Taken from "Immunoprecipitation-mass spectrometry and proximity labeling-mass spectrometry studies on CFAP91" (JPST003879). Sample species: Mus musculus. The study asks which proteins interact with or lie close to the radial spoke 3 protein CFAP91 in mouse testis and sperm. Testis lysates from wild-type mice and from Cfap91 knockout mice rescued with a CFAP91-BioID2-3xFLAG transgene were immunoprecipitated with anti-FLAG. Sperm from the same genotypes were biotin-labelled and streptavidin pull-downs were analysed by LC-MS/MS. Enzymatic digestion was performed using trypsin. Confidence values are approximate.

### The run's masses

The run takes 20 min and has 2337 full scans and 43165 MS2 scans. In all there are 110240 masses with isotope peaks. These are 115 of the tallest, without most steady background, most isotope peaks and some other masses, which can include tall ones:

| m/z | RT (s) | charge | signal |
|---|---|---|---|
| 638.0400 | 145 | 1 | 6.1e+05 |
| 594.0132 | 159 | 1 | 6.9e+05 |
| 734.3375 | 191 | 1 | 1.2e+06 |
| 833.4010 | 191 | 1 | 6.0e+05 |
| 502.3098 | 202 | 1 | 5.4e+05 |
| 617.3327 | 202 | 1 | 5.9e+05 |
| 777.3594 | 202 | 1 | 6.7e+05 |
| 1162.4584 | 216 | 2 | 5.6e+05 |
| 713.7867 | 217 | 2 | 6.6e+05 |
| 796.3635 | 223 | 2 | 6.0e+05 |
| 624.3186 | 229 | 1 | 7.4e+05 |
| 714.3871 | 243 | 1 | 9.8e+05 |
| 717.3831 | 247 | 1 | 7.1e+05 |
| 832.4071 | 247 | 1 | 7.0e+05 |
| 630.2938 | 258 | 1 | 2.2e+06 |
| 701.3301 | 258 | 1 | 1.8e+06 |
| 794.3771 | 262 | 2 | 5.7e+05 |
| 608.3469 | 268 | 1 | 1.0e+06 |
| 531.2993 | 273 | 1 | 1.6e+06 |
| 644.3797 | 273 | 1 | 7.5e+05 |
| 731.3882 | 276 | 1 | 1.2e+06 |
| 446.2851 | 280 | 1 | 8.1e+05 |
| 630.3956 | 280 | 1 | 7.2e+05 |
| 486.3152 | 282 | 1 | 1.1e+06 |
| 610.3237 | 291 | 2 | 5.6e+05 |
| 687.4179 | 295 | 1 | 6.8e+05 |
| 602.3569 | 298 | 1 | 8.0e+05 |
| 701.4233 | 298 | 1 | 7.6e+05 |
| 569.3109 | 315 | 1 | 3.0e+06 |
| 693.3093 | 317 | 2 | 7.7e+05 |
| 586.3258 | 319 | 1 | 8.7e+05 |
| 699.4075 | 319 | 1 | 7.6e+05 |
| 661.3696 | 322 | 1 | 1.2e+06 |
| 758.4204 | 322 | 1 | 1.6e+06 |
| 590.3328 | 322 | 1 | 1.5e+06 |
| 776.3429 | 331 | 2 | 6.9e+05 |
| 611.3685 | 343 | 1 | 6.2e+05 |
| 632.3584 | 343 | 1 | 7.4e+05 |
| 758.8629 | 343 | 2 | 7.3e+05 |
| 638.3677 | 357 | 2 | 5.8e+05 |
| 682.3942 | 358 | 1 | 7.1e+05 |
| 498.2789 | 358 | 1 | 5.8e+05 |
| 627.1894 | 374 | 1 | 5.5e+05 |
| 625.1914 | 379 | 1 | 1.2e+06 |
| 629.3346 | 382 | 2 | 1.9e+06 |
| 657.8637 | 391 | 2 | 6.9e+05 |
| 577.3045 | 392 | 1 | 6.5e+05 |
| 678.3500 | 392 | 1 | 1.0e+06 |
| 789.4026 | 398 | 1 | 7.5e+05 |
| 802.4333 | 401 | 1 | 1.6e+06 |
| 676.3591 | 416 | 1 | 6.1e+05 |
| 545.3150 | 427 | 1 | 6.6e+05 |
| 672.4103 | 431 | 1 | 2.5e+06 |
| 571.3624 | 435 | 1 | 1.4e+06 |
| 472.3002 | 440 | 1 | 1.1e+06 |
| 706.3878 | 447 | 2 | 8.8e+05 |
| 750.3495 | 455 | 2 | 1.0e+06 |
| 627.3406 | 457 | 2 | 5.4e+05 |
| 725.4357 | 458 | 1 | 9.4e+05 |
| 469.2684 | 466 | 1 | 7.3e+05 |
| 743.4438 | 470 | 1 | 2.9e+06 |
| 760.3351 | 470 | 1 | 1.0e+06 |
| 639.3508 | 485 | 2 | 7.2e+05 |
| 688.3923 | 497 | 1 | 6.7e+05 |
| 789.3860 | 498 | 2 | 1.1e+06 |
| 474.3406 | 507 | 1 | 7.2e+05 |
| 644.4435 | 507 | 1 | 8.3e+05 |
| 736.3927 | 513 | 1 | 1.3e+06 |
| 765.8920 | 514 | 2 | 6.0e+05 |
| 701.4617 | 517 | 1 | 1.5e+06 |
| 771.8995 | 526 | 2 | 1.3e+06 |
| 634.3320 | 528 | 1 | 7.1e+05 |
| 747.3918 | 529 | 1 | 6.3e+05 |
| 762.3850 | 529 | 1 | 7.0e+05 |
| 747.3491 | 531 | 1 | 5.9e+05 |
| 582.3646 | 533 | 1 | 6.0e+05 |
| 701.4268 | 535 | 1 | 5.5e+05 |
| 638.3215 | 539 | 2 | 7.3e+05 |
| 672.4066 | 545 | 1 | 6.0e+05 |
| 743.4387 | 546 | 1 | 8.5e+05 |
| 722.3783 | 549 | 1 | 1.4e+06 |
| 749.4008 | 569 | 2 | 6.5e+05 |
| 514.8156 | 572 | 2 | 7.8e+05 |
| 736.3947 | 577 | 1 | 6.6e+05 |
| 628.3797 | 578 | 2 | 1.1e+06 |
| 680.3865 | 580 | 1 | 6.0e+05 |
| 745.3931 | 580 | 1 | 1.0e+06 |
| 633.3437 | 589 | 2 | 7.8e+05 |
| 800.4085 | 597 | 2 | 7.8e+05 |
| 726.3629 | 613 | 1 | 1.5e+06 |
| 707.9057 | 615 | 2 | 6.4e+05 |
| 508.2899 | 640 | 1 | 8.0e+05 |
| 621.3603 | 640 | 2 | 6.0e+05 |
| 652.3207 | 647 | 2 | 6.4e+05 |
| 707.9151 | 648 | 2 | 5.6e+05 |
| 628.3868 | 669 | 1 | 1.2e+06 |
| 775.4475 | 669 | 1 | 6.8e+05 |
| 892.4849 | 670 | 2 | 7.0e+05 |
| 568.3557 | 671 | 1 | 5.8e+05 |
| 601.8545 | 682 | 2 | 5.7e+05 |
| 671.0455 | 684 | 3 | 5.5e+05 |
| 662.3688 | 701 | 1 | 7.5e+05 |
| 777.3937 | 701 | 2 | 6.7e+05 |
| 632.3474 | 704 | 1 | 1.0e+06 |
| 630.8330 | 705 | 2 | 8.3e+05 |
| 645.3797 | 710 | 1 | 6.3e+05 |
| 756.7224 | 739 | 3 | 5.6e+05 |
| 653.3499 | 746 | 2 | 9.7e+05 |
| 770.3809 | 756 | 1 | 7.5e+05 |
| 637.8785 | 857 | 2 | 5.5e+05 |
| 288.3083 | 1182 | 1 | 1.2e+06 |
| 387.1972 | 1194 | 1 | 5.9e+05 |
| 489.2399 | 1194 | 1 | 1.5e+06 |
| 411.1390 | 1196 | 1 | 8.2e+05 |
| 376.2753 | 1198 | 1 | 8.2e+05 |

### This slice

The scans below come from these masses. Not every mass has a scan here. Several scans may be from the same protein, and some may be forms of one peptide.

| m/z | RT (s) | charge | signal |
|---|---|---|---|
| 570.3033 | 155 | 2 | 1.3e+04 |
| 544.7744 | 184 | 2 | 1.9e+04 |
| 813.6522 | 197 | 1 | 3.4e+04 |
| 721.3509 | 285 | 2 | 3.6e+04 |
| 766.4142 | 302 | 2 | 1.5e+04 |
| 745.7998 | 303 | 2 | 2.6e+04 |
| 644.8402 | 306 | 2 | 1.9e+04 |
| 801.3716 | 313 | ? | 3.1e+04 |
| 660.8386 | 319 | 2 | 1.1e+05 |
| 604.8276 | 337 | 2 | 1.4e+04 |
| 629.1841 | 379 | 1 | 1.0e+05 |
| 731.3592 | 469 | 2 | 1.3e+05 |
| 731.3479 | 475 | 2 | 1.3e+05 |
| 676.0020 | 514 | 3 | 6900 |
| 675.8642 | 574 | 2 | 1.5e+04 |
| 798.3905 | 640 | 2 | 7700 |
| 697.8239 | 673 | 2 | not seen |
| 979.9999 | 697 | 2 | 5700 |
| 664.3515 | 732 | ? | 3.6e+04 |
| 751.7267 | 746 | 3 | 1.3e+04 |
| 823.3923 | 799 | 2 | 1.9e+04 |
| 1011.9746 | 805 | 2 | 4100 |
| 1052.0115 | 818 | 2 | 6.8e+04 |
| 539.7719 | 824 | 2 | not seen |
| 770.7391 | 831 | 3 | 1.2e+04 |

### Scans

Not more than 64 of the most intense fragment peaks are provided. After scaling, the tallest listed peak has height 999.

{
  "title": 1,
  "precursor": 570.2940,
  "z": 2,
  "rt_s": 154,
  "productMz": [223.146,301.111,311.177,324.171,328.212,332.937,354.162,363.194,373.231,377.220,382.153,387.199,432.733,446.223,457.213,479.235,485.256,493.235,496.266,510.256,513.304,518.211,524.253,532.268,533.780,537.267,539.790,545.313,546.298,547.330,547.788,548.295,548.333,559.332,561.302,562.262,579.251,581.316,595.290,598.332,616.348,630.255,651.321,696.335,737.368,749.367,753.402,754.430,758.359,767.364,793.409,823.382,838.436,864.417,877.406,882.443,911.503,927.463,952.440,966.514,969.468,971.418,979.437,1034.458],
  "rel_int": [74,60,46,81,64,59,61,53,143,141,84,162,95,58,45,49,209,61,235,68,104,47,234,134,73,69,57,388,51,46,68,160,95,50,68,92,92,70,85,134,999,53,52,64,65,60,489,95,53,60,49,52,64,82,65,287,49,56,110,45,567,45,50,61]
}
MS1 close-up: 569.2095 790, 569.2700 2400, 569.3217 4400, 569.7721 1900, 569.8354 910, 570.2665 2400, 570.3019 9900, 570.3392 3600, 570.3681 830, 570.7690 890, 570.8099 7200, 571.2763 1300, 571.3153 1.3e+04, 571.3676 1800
Possible identities:
* (+57.02)-LSEHATAPTR (likely)
Fragment ions:
545.313	y5
616.348	y6
753.402	y7
882.443	y8
969.468	y9
524.253	b4
595.290	b5
696.335	b6
767.364	b7
864.417	b8
598.332	y6-H2O
952.440	y9-NH3
749.367	b7-H2O

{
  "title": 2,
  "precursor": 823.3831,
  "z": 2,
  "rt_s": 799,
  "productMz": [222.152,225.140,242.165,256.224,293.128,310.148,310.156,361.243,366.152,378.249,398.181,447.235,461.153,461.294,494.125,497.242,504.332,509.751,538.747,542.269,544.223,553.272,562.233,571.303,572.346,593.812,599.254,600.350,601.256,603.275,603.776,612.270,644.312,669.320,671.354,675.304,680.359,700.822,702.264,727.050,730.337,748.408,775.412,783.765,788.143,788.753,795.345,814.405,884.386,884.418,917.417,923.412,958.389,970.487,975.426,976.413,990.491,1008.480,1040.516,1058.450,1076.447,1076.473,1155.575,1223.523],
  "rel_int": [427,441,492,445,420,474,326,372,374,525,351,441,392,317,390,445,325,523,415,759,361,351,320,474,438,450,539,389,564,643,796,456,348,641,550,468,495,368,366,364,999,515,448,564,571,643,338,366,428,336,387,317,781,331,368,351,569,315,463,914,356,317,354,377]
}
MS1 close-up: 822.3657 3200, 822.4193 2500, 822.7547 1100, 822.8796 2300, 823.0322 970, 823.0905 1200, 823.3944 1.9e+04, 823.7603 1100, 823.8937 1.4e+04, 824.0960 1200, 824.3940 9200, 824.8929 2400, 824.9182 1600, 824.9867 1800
Possible identities:
* SC(+57.02)VSQGGEAVTFIQY (likely)
Fragment ions:
970.487	y8
562.233	b5
975.426	b10
1076.473	b11
553.272	y4-NH3
544.223	b5-H2O
958.389	b10-NH3
1058.450	b11-H2O

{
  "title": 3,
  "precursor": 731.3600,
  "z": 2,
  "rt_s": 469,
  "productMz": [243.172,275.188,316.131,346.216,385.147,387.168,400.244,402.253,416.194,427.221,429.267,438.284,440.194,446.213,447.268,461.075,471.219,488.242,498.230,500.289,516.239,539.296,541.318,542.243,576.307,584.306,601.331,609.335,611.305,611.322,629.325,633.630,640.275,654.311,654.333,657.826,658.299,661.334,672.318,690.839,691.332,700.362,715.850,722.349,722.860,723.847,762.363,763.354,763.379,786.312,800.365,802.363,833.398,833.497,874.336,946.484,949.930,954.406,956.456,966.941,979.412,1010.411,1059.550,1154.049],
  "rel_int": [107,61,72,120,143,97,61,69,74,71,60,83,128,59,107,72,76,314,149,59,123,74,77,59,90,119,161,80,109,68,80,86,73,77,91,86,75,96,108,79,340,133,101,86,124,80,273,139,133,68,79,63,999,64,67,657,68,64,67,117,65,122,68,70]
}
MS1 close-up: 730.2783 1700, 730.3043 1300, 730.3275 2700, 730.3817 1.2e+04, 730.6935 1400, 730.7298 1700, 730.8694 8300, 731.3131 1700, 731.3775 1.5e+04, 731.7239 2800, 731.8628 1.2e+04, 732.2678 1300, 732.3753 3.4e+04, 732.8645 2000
Possible identities:
* AEDSLLAADE(+57.02)TAAK (unlikely)
* AEDSLLAADETAAK(+57.02) (unlikely)
The fragments leave the site open.
Fragment ions (top candidate):
576.307	y5
691.332	y6
762.363	y7
833.398	y8
946.484	y9
1059.550	y10
516.239	b5
629.325	b6
700.362	b7
498.230	b5-H2O
611.305	b6-H2O
488.242	a5
722.349	p-H2O^2
722.860	p-NH3^2

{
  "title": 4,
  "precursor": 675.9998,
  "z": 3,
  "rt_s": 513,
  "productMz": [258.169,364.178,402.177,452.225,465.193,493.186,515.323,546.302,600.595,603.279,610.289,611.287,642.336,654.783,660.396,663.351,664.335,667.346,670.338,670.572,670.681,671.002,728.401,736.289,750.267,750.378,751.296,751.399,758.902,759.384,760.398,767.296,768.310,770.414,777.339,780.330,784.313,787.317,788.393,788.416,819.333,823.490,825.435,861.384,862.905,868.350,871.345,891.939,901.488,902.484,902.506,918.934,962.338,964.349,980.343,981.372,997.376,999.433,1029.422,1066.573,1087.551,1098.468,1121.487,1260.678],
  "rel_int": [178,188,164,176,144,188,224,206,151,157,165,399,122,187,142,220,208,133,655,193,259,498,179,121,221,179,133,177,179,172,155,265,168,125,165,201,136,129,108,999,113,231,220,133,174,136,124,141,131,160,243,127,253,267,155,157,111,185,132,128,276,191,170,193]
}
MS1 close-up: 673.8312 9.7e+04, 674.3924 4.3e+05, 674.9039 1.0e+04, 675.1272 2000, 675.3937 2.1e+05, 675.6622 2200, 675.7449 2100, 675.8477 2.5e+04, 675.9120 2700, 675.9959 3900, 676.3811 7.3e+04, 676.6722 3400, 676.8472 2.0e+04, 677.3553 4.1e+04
Possible identities:
* QDHEQETEKLELEIER (probable)
Fragment ions:
788.416	y6
901.488	y7
758.902	y12^2
891.939	y14^2
767.296	b6
868.350	b7
997.376	b8
642.336	y5-NH3
770.414	y6-H2O
750.378	y12-NH3^2
750.267	b6-NH3
980.343	b8-NH3

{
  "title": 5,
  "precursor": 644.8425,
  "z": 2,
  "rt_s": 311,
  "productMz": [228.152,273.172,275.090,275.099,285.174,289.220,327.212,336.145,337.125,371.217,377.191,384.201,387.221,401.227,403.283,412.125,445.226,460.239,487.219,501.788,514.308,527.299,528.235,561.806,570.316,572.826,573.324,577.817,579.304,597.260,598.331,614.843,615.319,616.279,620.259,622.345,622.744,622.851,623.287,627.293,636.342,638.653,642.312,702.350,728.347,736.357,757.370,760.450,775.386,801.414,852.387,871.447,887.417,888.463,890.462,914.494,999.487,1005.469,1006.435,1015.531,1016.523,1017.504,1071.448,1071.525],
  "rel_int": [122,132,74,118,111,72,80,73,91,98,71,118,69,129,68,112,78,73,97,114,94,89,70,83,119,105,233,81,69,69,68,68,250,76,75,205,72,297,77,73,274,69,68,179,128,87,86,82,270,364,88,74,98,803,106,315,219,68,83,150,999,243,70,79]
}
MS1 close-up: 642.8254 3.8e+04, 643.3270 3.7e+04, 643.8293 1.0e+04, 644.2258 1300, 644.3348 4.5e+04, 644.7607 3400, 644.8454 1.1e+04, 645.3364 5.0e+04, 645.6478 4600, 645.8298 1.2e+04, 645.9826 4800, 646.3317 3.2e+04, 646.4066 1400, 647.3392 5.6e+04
Possible identities:
* (+57.02)-SKQLEEDIAAK (possible)
* SK(+57.02)QLEEDIAAK (unlikely)
The fragments leave the site open.
Fragment ions (top candidate):
775.386	y7
888.463	y8
1016.523	y9
514.308	b4
887.417	b7
1071.525	b9
757.370	y7-H2O
871.447	y8-NH3
999.487	y9-NH3

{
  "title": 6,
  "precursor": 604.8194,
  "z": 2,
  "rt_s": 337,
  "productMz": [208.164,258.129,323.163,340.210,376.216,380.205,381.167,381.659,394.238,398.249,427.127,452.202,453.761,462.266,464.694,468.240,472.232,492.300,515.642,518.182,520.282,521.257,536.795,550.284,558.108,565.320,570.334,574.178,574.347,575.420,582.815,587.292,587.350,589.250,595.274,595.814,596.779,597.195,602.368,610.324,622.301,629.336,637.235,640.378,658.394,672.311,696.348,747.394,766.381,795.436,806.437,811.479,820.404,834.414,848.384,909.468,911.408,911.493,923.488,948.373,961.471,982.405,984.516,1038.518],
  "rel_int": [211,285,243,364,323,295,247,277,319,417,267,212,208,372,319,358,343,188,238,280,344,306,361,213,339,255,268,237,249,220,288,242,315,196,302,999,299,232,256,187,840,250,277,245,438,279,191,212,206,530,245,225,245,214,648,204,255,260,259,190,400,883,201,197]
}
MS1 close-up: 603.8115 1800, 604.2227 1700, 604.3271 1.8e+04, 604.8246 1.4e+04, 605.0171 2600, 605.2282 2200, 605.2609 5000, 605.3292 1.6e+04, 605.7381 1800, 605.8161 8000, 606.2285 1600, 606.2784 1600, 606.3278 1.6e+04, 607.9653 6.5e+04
Possible identities:
* (+57.02)-LDGAHAPELTK (likely)
Fragment ions:
587.350	y5
795.436	y7
923.488	y9
1038.518	y10
622.301	b6
848.384	b8
961.471	b9
640.378	y6-H2O
472.232	b9-H2O^2
595.814	p-H2O^2

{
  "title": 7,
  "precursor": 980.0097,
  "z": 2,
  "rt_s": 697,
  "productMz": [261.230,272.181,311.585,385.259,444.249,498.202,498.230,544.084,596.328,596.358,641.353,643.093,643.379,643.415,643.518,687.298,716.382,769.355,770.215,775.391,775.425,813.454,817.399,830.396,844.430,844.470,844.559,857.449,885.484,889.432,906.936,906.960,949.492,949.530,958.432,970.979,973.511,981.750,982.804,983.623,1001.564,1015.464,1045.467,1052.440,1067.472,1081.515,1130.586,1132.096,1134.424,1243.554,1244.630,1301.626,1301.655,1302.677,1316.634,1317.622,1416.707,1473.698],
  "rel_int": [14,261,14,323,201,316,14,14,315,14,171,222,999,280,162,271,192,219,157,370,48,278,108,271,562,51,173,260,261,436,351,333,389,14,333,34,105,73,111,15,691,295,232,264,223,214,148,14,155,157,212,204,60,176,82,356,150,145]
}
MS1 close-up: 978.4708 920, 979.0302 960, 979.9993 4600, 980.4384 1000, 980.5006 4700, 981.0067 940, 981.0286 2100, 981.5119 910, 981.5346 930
Possible identities:
* (+57.02)-TLLTGDGGGESTGLPLTQGK (unlikely)
Fragment ions:
643.379	y6
1001.564	y10
1130.586	y11
1244.630	y13
1301.655	y14
1416.707	y15
1473.698	y16
844.430	y18^2
958.432	b10
1045.467	b11
1316.634	b14
970.979	p-H2O^2

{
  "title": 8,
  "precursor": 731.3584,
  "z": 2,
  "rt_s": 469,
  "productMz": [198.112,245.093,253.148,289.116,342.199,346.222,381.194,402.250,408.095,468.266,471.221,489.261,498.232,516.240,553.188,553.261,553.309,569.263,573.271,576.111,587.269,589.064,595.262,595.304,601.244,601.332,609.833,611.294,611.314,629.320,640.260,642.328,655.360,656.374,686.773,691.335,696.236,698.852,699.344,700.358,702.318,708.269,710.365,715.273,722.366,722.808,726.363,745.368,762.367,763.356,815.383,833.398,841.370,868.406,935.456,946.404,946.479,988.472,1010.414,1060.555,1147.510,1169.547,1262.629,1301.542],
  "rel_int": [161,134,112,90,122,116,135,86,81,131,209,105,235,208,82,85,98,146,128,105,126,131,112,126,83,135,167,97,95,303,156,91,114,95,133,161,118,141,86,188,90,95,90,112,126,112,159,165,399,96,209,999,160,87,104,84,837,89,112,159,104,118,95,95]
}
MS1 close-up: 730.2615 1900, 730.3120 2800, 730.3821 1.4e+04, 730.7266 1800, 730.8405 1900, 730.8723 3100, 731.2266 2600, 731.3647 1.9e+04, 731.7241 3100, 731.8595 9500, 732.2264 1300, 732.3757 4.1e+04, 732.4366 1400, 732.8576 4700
Possible identities:
* AEDSLLAADE(+57.02)TAAK (unlikely)
* AEDSLLAAD(+57.02)ETAAK (unlikely)
The fragments leave the site open.
Fragment ions (top candidate):
691.335	y6
762.367	y7
833.398	y8
946.479	y9
516.240	b5
629.320	b6
700.358	b7
815.383	y8-H2O
498.232	b5-H2O
611.294	b6-H2O
868.406	b9-H2O
722.366	p-H2O^2

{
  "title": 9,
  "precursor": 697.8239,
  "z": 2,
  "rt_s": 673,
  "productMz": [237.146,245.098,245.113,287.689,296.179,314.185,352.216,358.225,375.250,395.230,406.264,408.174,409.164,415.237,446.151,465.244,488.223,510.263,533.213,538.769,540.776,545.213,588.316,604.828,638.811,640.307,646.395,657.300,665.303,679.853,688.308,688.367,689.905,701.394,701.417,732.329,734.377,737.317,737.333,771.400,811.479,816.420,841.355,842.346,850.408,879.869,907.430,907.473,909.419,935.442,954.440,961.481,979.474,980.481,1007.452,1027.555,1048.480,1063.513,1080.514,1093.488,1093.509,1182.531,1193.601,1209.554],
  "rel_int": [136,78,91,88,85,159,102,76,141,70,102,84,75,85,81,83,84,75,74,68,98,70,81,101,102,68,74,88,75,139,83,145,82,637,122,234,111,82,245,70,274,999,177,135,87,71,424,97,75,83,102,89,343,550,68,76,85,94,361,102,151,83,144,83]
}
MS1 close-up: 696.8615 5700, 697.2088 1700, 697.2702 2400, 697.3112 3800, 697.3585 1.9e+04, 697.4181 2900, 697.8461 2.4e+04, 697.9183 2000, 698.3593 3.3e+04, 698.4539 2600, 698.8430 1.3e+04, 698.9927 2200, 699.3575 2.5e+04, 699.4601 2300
Possible identities:
* DSVWGLSC(+57.02)DTVR (probable)
Fragment ions:
850.408	y7
907.430	y8
1093.509	y9
640.307	y11^2

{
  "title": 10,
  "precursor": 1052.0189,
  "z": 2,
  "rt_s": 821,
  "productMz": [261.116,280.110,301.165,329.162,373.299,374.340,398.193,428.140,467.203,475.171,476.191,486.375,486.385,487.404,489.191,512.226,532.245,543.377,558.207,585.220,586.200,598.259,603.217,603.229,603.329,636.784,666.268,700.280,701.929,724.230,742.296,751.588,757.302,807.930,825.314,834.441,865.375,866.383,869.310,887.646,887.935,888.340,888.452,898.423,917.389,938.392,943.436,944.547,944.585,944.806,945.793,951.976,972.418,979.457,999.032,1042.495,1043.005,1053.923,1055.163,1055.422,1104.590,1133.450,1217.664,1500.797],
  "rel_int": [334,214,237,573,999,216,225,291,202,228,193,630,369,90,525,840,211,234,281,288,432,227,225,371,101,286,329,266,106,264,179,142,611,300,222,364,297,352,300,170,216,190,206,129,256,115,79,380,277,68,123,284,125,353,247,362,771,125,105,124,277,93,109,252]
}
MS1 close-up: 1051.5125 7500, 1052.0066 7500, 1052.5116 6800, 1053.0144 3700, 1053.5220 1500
Possible identities: unassigned

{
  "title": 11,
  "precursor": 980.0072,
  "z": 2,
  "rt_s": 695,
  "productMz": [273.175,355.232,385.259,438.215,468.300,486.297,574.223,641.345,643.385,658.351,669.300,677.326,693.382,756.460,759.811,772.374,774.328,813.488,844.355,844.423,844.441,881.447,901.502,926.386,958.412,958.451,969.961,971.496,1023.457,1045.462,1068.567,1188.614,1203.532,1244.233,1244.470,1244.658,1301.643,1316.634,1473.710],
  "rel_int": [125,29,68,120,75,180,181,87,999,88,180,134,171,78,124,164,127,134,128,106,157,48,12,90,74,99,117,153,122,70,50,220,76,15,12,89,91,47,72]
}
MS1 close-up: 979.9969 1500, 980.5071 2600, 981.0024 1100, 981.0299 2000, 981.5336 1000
Possible identities:
* (+57.02)-TLLTGDGGGESTGLPLTQGK (possible)
Fragment ions:
643.385	y6
756.460	y7
813.488	y8
1244.658	y13
1473.710	y16
844.423	y18^2
486.297	b4
658.351	b6
772.374	b8
958.451	b10
1045.462	b11
1203.532	b13
1316.634	b14
971.496	p-NH3^2

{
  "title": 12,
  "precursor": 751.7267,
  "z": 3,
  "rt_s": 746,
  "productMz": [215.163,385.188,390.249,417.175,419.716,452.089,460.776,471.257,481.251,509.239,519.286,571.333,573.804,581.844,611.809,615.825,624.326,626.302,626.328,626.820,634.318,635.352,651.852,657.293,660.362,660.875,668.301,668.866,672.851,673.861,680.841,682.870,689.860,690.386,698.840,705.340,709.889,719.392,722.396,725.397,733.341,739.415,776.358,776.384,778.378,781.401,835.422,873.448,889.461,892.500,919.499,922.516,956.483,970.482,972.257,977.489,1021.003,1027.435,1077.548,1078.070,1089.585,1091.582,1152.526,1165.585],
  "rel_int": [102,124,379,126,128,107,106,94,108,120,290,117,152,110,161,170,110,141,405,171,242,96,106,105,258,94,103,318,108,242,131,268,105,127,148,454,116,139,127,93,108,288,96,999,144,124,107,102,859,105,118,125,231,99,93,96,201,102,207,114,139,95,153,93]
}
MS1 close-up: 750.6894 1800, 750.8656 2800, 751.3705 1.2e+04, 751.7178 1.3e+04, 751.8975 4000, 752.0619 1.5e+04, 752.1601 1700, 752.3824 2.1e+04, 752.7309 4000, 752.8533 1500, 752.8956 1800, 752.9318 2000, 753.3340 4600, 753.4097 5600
Possible identities:
* VLEELHKAEDSLLAADETAAK (confident)
Fragment ions:
519.286	y5
705.340	y7
776.384	y8
889.461	y9
1089.585	y11
835.422	y16^2
956.483	y18^2
1021.003	y19^2
1077.548	y20^2
626.302	b11^2
682.870	b12^2
573.804	b10-H2O^2
673.861	b12-H2O^2

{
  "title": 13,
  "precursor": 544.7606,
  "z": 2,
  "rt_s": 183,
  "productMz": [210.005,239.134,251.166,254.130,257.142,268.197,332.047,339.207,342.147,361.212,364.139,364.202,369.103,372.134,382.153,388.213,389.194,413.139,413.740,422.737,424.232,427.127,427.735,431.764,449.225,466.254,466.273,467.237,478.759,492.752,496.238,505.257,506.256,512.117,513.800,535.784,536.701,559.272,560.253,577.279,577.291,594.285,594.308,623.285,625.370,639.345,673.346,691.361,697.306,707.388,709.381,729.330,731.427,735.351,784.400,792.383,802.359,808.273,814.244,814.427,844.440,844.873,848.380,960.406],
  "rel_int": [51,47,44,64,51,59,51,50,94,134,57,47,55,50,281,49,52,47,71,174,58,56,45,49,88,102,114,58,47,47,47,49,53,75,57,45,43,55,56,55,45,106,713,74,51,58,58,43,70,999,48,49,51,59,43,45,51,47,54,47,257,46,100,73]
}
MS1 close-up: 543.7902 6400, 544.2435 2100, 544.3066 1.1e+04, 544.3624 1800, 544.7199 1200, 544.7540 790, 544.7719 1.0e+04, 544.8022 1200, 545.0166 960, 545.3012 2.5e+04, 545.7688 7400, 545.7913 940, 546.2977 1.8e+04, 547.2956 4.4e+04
Possible identities:
* DEHLQQYR (probable)
Fragment ions:
594.308	y4
707.388	y5
844.440	y6
623.285	b5
577.279	y4-NH3

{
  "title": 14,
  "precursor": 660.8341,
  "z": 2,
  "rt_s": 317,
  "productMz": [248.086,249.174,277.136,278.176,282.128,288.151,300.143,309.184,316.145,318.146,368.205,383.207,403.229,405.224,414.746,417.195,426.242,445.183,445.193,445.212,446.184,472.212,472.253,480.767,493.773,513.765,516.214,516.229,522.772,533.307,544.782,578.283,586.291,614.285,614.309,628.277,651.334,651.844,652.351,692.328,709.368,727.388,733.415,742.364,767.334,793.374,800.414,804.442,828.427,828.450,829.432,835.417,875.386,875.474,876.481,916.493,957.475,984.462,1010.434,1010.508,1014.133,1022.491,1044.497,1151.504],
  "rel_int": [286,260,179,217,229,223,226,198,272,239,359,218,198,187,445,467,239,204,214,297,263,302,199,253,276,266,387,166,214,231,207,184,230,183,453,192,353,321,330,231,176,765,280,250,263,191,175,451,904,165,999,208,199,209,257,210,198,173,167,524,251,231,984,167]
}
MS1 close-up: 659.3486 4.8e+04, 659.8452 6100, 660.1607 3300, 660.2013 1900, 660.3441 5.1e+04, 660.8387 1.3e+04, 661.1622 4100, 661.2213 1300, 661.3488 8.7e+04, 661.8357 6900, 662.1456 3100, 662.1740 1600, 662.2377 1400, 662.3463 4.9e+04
Possible identities:
* YLSETLTSHNR (confident)
Fragment ions:
614.309	y5
727.388	y6
828.427	y7
957.475	y8
1044.497	y9
709.368	y6-H2O

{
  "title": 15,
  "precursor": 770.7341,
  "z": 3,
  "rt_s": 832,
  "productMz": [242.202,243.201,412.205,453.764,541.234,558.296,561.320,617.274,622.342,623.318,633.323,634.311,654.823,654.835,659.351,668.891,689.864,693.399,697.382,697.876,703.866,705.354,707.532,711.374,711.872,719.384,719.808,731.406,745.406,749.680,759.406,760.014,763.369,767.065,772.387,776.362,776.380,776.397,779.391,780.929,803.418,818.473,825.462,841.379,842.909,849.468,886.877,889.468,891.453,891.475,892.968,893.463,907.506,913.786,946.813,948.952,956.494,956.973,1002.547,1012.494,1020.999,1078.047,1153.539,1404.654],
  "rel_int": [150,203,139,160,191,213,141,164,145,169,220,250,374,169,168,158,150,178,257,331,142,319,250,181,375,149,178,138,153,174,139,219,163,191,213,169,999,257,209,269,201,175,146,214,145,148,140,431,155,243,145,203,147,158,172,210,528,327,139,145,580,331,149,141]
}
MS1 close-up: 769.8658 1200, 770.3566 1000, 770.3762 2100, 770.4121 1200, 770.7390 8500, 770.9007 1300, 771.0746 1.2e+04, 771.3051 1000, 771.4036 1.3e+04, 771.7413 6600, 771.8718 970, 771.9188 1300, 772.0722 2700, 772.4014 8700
Possible identities:
* (+57.02)-VLEELHKAEDSLLAADETAAK (unlikely)
Fragment ions:
634.311	y6
705.354	y7
776.380	y8
889.468	y9
1002.547	y10
956.494	y18^2
1020.999	y19^2
453.764	b7^2
654.823	b11^2
711.374	b12^2
803.418	b14^2
617.274	y6-NH3
1012.494	y19-NH3^2
759.406	b13-NH3^2

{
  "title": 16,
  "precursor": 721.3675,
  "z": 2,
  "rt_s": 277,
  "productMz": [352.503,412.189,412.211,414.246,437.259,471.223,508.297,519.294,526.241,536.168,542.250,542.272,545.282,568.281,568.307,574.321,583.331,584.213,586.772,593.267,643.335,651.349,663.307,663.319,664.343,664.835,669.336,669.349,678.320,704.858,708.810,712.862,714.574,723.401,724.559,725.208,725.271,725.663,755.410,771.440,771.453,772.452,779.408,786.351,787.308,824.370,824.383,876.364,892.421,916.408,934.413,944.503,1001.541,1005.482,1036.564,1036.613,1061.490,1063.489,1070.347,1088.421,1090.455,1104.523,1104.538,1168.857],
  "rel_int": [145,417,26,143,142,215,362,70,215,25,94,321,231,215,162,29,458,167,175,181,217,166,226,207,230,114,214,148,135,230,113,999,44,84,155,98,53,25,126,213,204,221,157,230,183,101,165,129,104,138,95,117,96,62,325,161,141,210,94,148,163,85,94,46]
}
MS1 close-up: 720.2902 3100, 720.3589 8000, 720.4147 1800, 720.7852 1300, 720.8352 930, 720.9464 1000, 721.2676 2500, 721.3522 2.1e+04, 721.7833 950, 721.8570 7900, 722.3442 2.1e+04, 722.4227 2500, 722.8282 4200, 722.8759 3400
Possible identities: no peptide assigned

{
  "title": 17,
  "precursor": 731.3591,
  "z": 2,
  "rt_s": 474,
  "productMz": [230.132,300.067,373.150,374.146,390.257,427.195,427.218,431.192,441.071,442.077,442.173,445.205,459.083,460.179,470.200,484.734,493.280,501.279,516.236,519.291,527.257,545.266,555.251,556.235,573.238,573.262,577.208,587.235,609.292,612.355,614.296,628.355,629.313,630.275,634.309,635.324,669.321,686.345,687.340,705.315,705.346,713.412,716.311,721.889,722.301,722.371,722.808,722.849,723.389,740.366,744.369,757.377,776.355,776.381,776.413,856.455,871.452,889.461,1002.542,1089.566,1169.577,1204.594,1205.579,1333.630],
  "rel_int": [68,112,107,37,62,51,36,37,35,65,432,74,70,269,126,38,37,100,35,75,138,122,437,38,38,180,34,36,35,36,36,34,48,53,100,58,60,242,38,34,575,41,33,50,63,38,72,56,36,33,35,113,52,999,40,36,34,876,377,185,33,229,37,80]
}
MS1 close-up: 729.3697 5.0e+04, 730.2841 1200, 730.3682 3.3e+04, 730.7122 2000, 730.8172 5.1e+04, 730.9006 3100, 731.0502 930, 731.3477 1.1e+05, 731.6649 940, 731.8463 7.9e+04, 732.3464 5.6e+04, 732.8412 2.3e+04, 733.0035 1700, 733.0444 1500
Compared with scan 12, the neutral mass is about 791.45 Da lighter. The peaks in common include that scan's y7, y8, y9 and y11.
Possible identities:
* (+57.02)-AEDSLLAADETAAK (likely)
* AE(+57.02)DSLLAADETAAK (unlikely)
The fragments leave the site open.
Fragment ions (top candidate):
634.309	y6
705.346	y7
776.381	y8
889.461	y9
1002.542	y10
1089.566	y11
1204.594	y12
1333.630	y13
573.262	b5
686.345	b6
757.377	b7
687.340	y7-H2O
871.452	y9-H2O
555.251	b5-H2O
722.849	p-NH3^2

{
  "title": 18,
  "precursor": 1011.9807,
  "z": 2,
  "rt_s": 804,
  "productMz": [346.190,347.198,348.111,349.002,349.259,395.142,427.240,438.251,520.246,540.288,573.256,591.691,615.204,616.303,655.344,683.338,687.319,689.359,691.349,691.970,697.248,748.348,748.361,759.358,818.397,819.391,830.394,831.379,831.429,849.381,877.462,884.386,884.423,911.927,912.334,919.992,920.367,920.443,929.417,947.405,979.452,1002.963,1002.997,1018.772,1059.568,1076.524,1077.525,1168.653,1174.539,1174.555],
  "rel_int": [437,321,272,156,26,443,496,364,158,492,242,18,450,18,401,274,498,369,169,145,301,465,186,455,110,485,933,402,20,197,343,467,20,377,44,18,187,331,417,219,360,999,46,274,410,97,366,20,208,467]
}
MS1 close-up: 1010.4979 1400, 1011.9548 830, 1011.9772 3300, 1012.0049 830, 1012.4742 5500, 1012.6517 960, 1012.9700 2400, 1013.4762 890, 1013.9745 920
Possible identities:
* ISYPDLEEVQTLDDTER (confident)
Fragment ions:
520.246	y4
748.348	y6
849.381	y7
1076.524	y9
830.394	y14^2
911.927	y15^2
689.359	b6
818.397	b7
1174.555	b10
831.379	y7-H2O
929.417	b8-H2O
1002.963	p-H2O^2

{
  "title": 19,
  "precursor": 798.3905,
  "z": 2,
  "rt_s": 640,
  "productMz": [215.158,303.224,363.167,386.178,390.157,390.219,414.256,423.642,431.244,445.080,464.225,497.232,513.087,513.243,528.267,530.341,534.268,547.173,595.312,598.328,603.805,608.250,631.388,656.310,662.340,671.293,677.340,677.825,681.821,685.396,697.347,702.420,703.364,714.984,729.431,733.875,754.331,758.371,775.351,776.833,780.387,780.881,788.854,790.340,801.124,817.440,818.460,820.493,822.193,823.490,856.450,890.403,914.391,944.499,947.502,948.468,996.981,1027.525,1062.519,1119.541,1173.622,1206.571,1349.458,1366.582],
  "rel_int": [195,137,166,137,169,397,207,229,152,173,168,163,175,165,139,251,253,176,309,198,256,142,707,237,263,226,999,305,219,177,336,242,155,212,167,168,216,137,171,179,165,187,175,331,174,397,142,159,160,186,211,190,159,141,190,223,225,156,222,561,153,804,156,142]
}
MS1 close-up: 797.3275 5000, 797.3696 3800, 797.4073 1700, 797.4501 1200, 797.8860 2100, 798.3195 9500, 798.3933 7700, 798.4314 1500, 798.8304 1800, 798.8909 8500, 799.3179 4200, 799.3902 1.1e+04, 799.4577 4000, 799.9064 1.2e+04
Possible identities: unassigned

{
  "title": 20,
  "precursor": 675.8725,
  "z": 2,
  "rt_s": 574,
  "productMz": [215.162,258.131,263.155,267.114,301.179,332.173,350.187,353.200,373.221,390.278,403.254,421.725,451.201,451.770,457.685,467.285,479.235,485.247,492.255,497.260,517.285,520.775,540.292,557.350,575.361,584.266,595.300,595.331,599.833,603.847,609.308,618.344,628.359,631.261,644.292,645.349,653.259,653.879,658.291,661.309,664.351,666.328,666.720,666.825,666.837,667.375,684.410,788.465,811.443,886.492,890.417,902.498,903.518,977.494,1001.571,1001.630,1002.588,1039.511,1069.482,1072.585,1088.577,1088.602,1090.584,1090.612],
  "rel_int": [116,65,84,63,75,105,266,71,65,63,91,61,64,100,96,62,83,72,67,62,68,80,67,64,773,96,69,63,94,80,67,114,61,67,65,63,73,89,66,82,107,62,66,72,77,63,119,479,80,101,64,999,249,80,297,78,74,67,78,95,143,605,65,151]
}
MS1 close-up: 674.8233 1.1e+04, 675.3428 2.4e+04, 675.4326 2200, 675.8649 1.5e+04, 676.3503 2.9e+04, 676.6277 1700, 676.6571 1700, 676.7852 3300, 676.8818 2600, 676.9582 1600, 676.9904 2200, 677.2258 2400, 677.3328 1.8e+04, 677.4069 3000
Possible identities:
* VYSVNNVSVITR (probable)
Fragment ions:
575.361	y5
788.465	y7
902.498	y8
1001.571	y9
1088.602	y10
557.350	y5-H2O

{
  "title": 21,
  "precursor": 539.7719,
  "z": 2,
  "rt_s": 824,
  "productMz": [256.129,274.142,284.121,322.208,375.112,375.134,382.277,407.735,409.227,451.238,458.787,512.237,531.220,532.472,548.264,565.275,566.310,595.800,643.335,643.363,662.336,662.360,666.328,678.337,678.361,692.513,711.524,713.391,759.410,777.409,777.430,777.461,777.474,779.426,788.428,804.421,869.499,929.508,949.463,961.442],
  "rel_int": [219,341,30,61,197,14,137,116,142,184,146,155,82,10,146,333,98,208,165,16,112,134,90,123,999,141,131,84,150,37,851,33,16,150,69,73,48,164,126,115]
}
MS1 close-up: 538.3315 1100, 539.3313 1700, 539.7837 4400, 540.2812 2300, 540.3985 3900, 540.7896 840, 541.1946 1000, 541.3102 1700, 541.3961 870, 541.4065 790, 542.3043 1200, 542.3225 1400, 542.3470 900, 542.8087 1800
Possible identities:
* DWVLNEFR (confident)
Fragment ions:
451.238	y3
565.275	y4
678.361	y5
777.430	y6
759.410	y6-H2O

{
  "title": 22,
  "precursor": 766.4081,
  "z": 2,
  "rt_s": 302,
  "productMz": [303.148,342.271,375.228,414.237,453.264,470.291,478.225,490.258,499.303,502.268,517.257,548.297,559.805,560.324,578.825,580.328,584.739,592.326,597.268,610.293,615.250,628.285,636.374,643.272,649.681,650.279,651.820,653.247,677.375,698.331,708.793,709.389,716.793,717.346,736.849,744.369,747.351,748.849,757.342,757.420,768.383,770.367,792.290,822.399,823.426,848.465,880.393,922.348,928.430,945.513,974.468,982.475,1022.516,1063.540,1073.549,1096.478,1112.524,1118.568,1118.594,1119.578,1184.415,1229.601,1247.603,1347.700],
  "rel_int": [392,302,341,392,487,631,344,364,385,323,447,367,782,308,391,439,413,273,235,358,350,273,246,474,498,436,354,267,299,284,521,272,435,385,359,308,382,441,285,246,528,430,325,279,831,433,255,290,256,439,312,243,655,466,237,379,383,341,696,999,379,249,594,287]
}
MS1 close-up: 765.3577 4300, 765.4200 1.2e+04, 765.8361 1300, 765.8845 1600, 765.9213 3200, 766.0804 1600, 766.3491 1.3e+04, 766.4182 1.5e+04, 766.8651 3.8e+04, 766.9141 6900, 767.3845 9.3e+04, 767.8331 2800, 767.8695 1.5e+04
Possible identities: none found

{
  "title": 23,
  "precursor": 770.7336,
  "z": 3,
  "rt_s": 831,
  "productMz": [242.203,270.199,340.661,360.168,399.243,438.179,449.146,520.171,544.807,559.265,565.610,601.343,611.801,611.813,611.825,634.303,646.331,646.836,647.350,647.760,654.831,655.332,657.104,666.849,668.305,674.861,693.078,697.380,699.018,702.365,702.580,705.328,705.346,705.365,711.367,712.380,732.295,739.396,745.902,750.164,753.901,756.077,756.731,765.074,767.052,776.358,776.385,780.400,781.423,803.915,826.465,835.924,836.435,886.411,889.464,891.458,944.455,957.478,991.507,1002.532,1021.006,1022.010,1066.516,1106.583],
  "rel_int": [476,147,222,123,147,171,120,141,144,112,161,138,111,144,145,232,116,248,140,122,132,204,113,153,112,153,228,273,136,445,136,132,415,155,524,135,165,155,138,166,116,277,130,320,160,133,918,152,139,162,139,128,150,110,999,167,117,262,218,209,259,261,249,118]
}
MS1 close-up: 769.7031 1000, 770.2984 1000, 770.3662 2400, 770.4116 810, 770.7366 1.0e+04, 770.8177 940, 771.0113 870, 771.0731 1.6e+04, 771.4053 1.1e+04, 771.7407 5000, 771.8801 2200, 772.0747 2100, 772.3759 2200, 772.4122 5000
Possible identities:
* (+57.02)-VLEELHKAEDSLLAADETAAK (unlikely)
Fragment ions:
634.303	y6
705.346	y7
776.385	y8
889.464	y9
1021.006	y19^2
1106.583	b9
654.831	b11^2
711.367	b12^2
702.365	b12-H2O^2
655.332	b11^2 13C

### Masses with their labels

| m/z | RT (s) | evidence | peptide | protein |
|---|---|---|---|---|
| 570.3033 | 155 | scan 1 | (+57.02)-LSEHATAPTR (uncertain) | Dut, if the peptide is right |
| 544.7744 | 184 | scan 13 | DEHLQQYR | Fkbp15 |
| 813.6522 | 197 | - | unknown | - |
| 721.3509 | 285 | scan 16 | unknown | - |
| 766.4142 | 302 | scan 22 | unknown | - |
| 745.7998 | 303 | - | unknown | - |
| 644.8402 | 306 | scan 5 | (+57.02)-SKQLEEDIAAK (uncertain) | Tpm1, if the peptide is right |
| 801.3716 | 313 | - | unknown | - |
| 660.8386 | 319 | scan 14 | YLSETLTSHNR | Lrrc34 |
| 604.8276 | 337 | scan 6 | (+57.02)-LDGAHAPELTK (uncertain) | Glrx3, if the peptide is right |
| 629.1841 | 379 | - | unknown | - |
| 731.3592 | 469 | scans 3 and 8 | AEDSLLAADE(+57.02)TAAK (only a guess) | Tpm1, if the peptide is right |
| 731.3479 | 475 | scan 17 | (+57.02)-AEDSLLAADETAAK (site uncertain) | Tpm1 |
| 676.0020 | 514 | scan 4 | QDHEQETEKLELEIER | Ssx2ip |
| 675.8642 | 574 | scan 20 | VYSVNNVSVITR | Ankrd13a |
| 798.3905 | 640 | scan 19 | unknown | - |
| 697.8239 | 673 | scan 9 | DSVWGLSC(+57.02)DTVR | Ssx2ip |
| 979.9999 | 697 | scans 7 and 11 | (+57.02)-TLLTGDGGGESTGLPLTQGK (only a guess) | Mprip, if the peptide is right |
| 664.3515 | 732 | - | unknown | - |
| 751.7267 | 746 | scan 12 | VLEELHKAEDSLLAADETAAK | Tpm1 |
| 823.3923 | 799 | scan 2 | SC(+57.02)VSQGGEAVTFIQY (uncertain) | Tex101, if the peptide is right |
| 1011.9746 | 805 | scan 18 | ISYPDLEEVQTLDDTER | Dut |
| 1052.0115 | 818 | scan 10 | unknown | - |
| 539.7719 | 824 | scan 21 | DWVLNEFR | Ddx17 |
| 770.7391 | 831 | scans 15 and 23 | (+57.02)-VLEELHKAEDSLLAADETAAK (only a guess) | Tpm1, if the peptide is right |

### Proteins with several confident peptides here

- Scans 4 and 9: 2 peptides of Afadin- and alpha-actinin-binding protein (Ssx2ip, Q8VC66). These scans cover residues 325-336 and 378-393 of its 615 residues.
- Scans 12 and 17: 2 peptides of Tropomyosin 1, alpha (Tpm1, F8WID5). These scans cover residues 60-80 of its 326 residues. Scans 3, 5, 8, 15 and 23 may belong here too.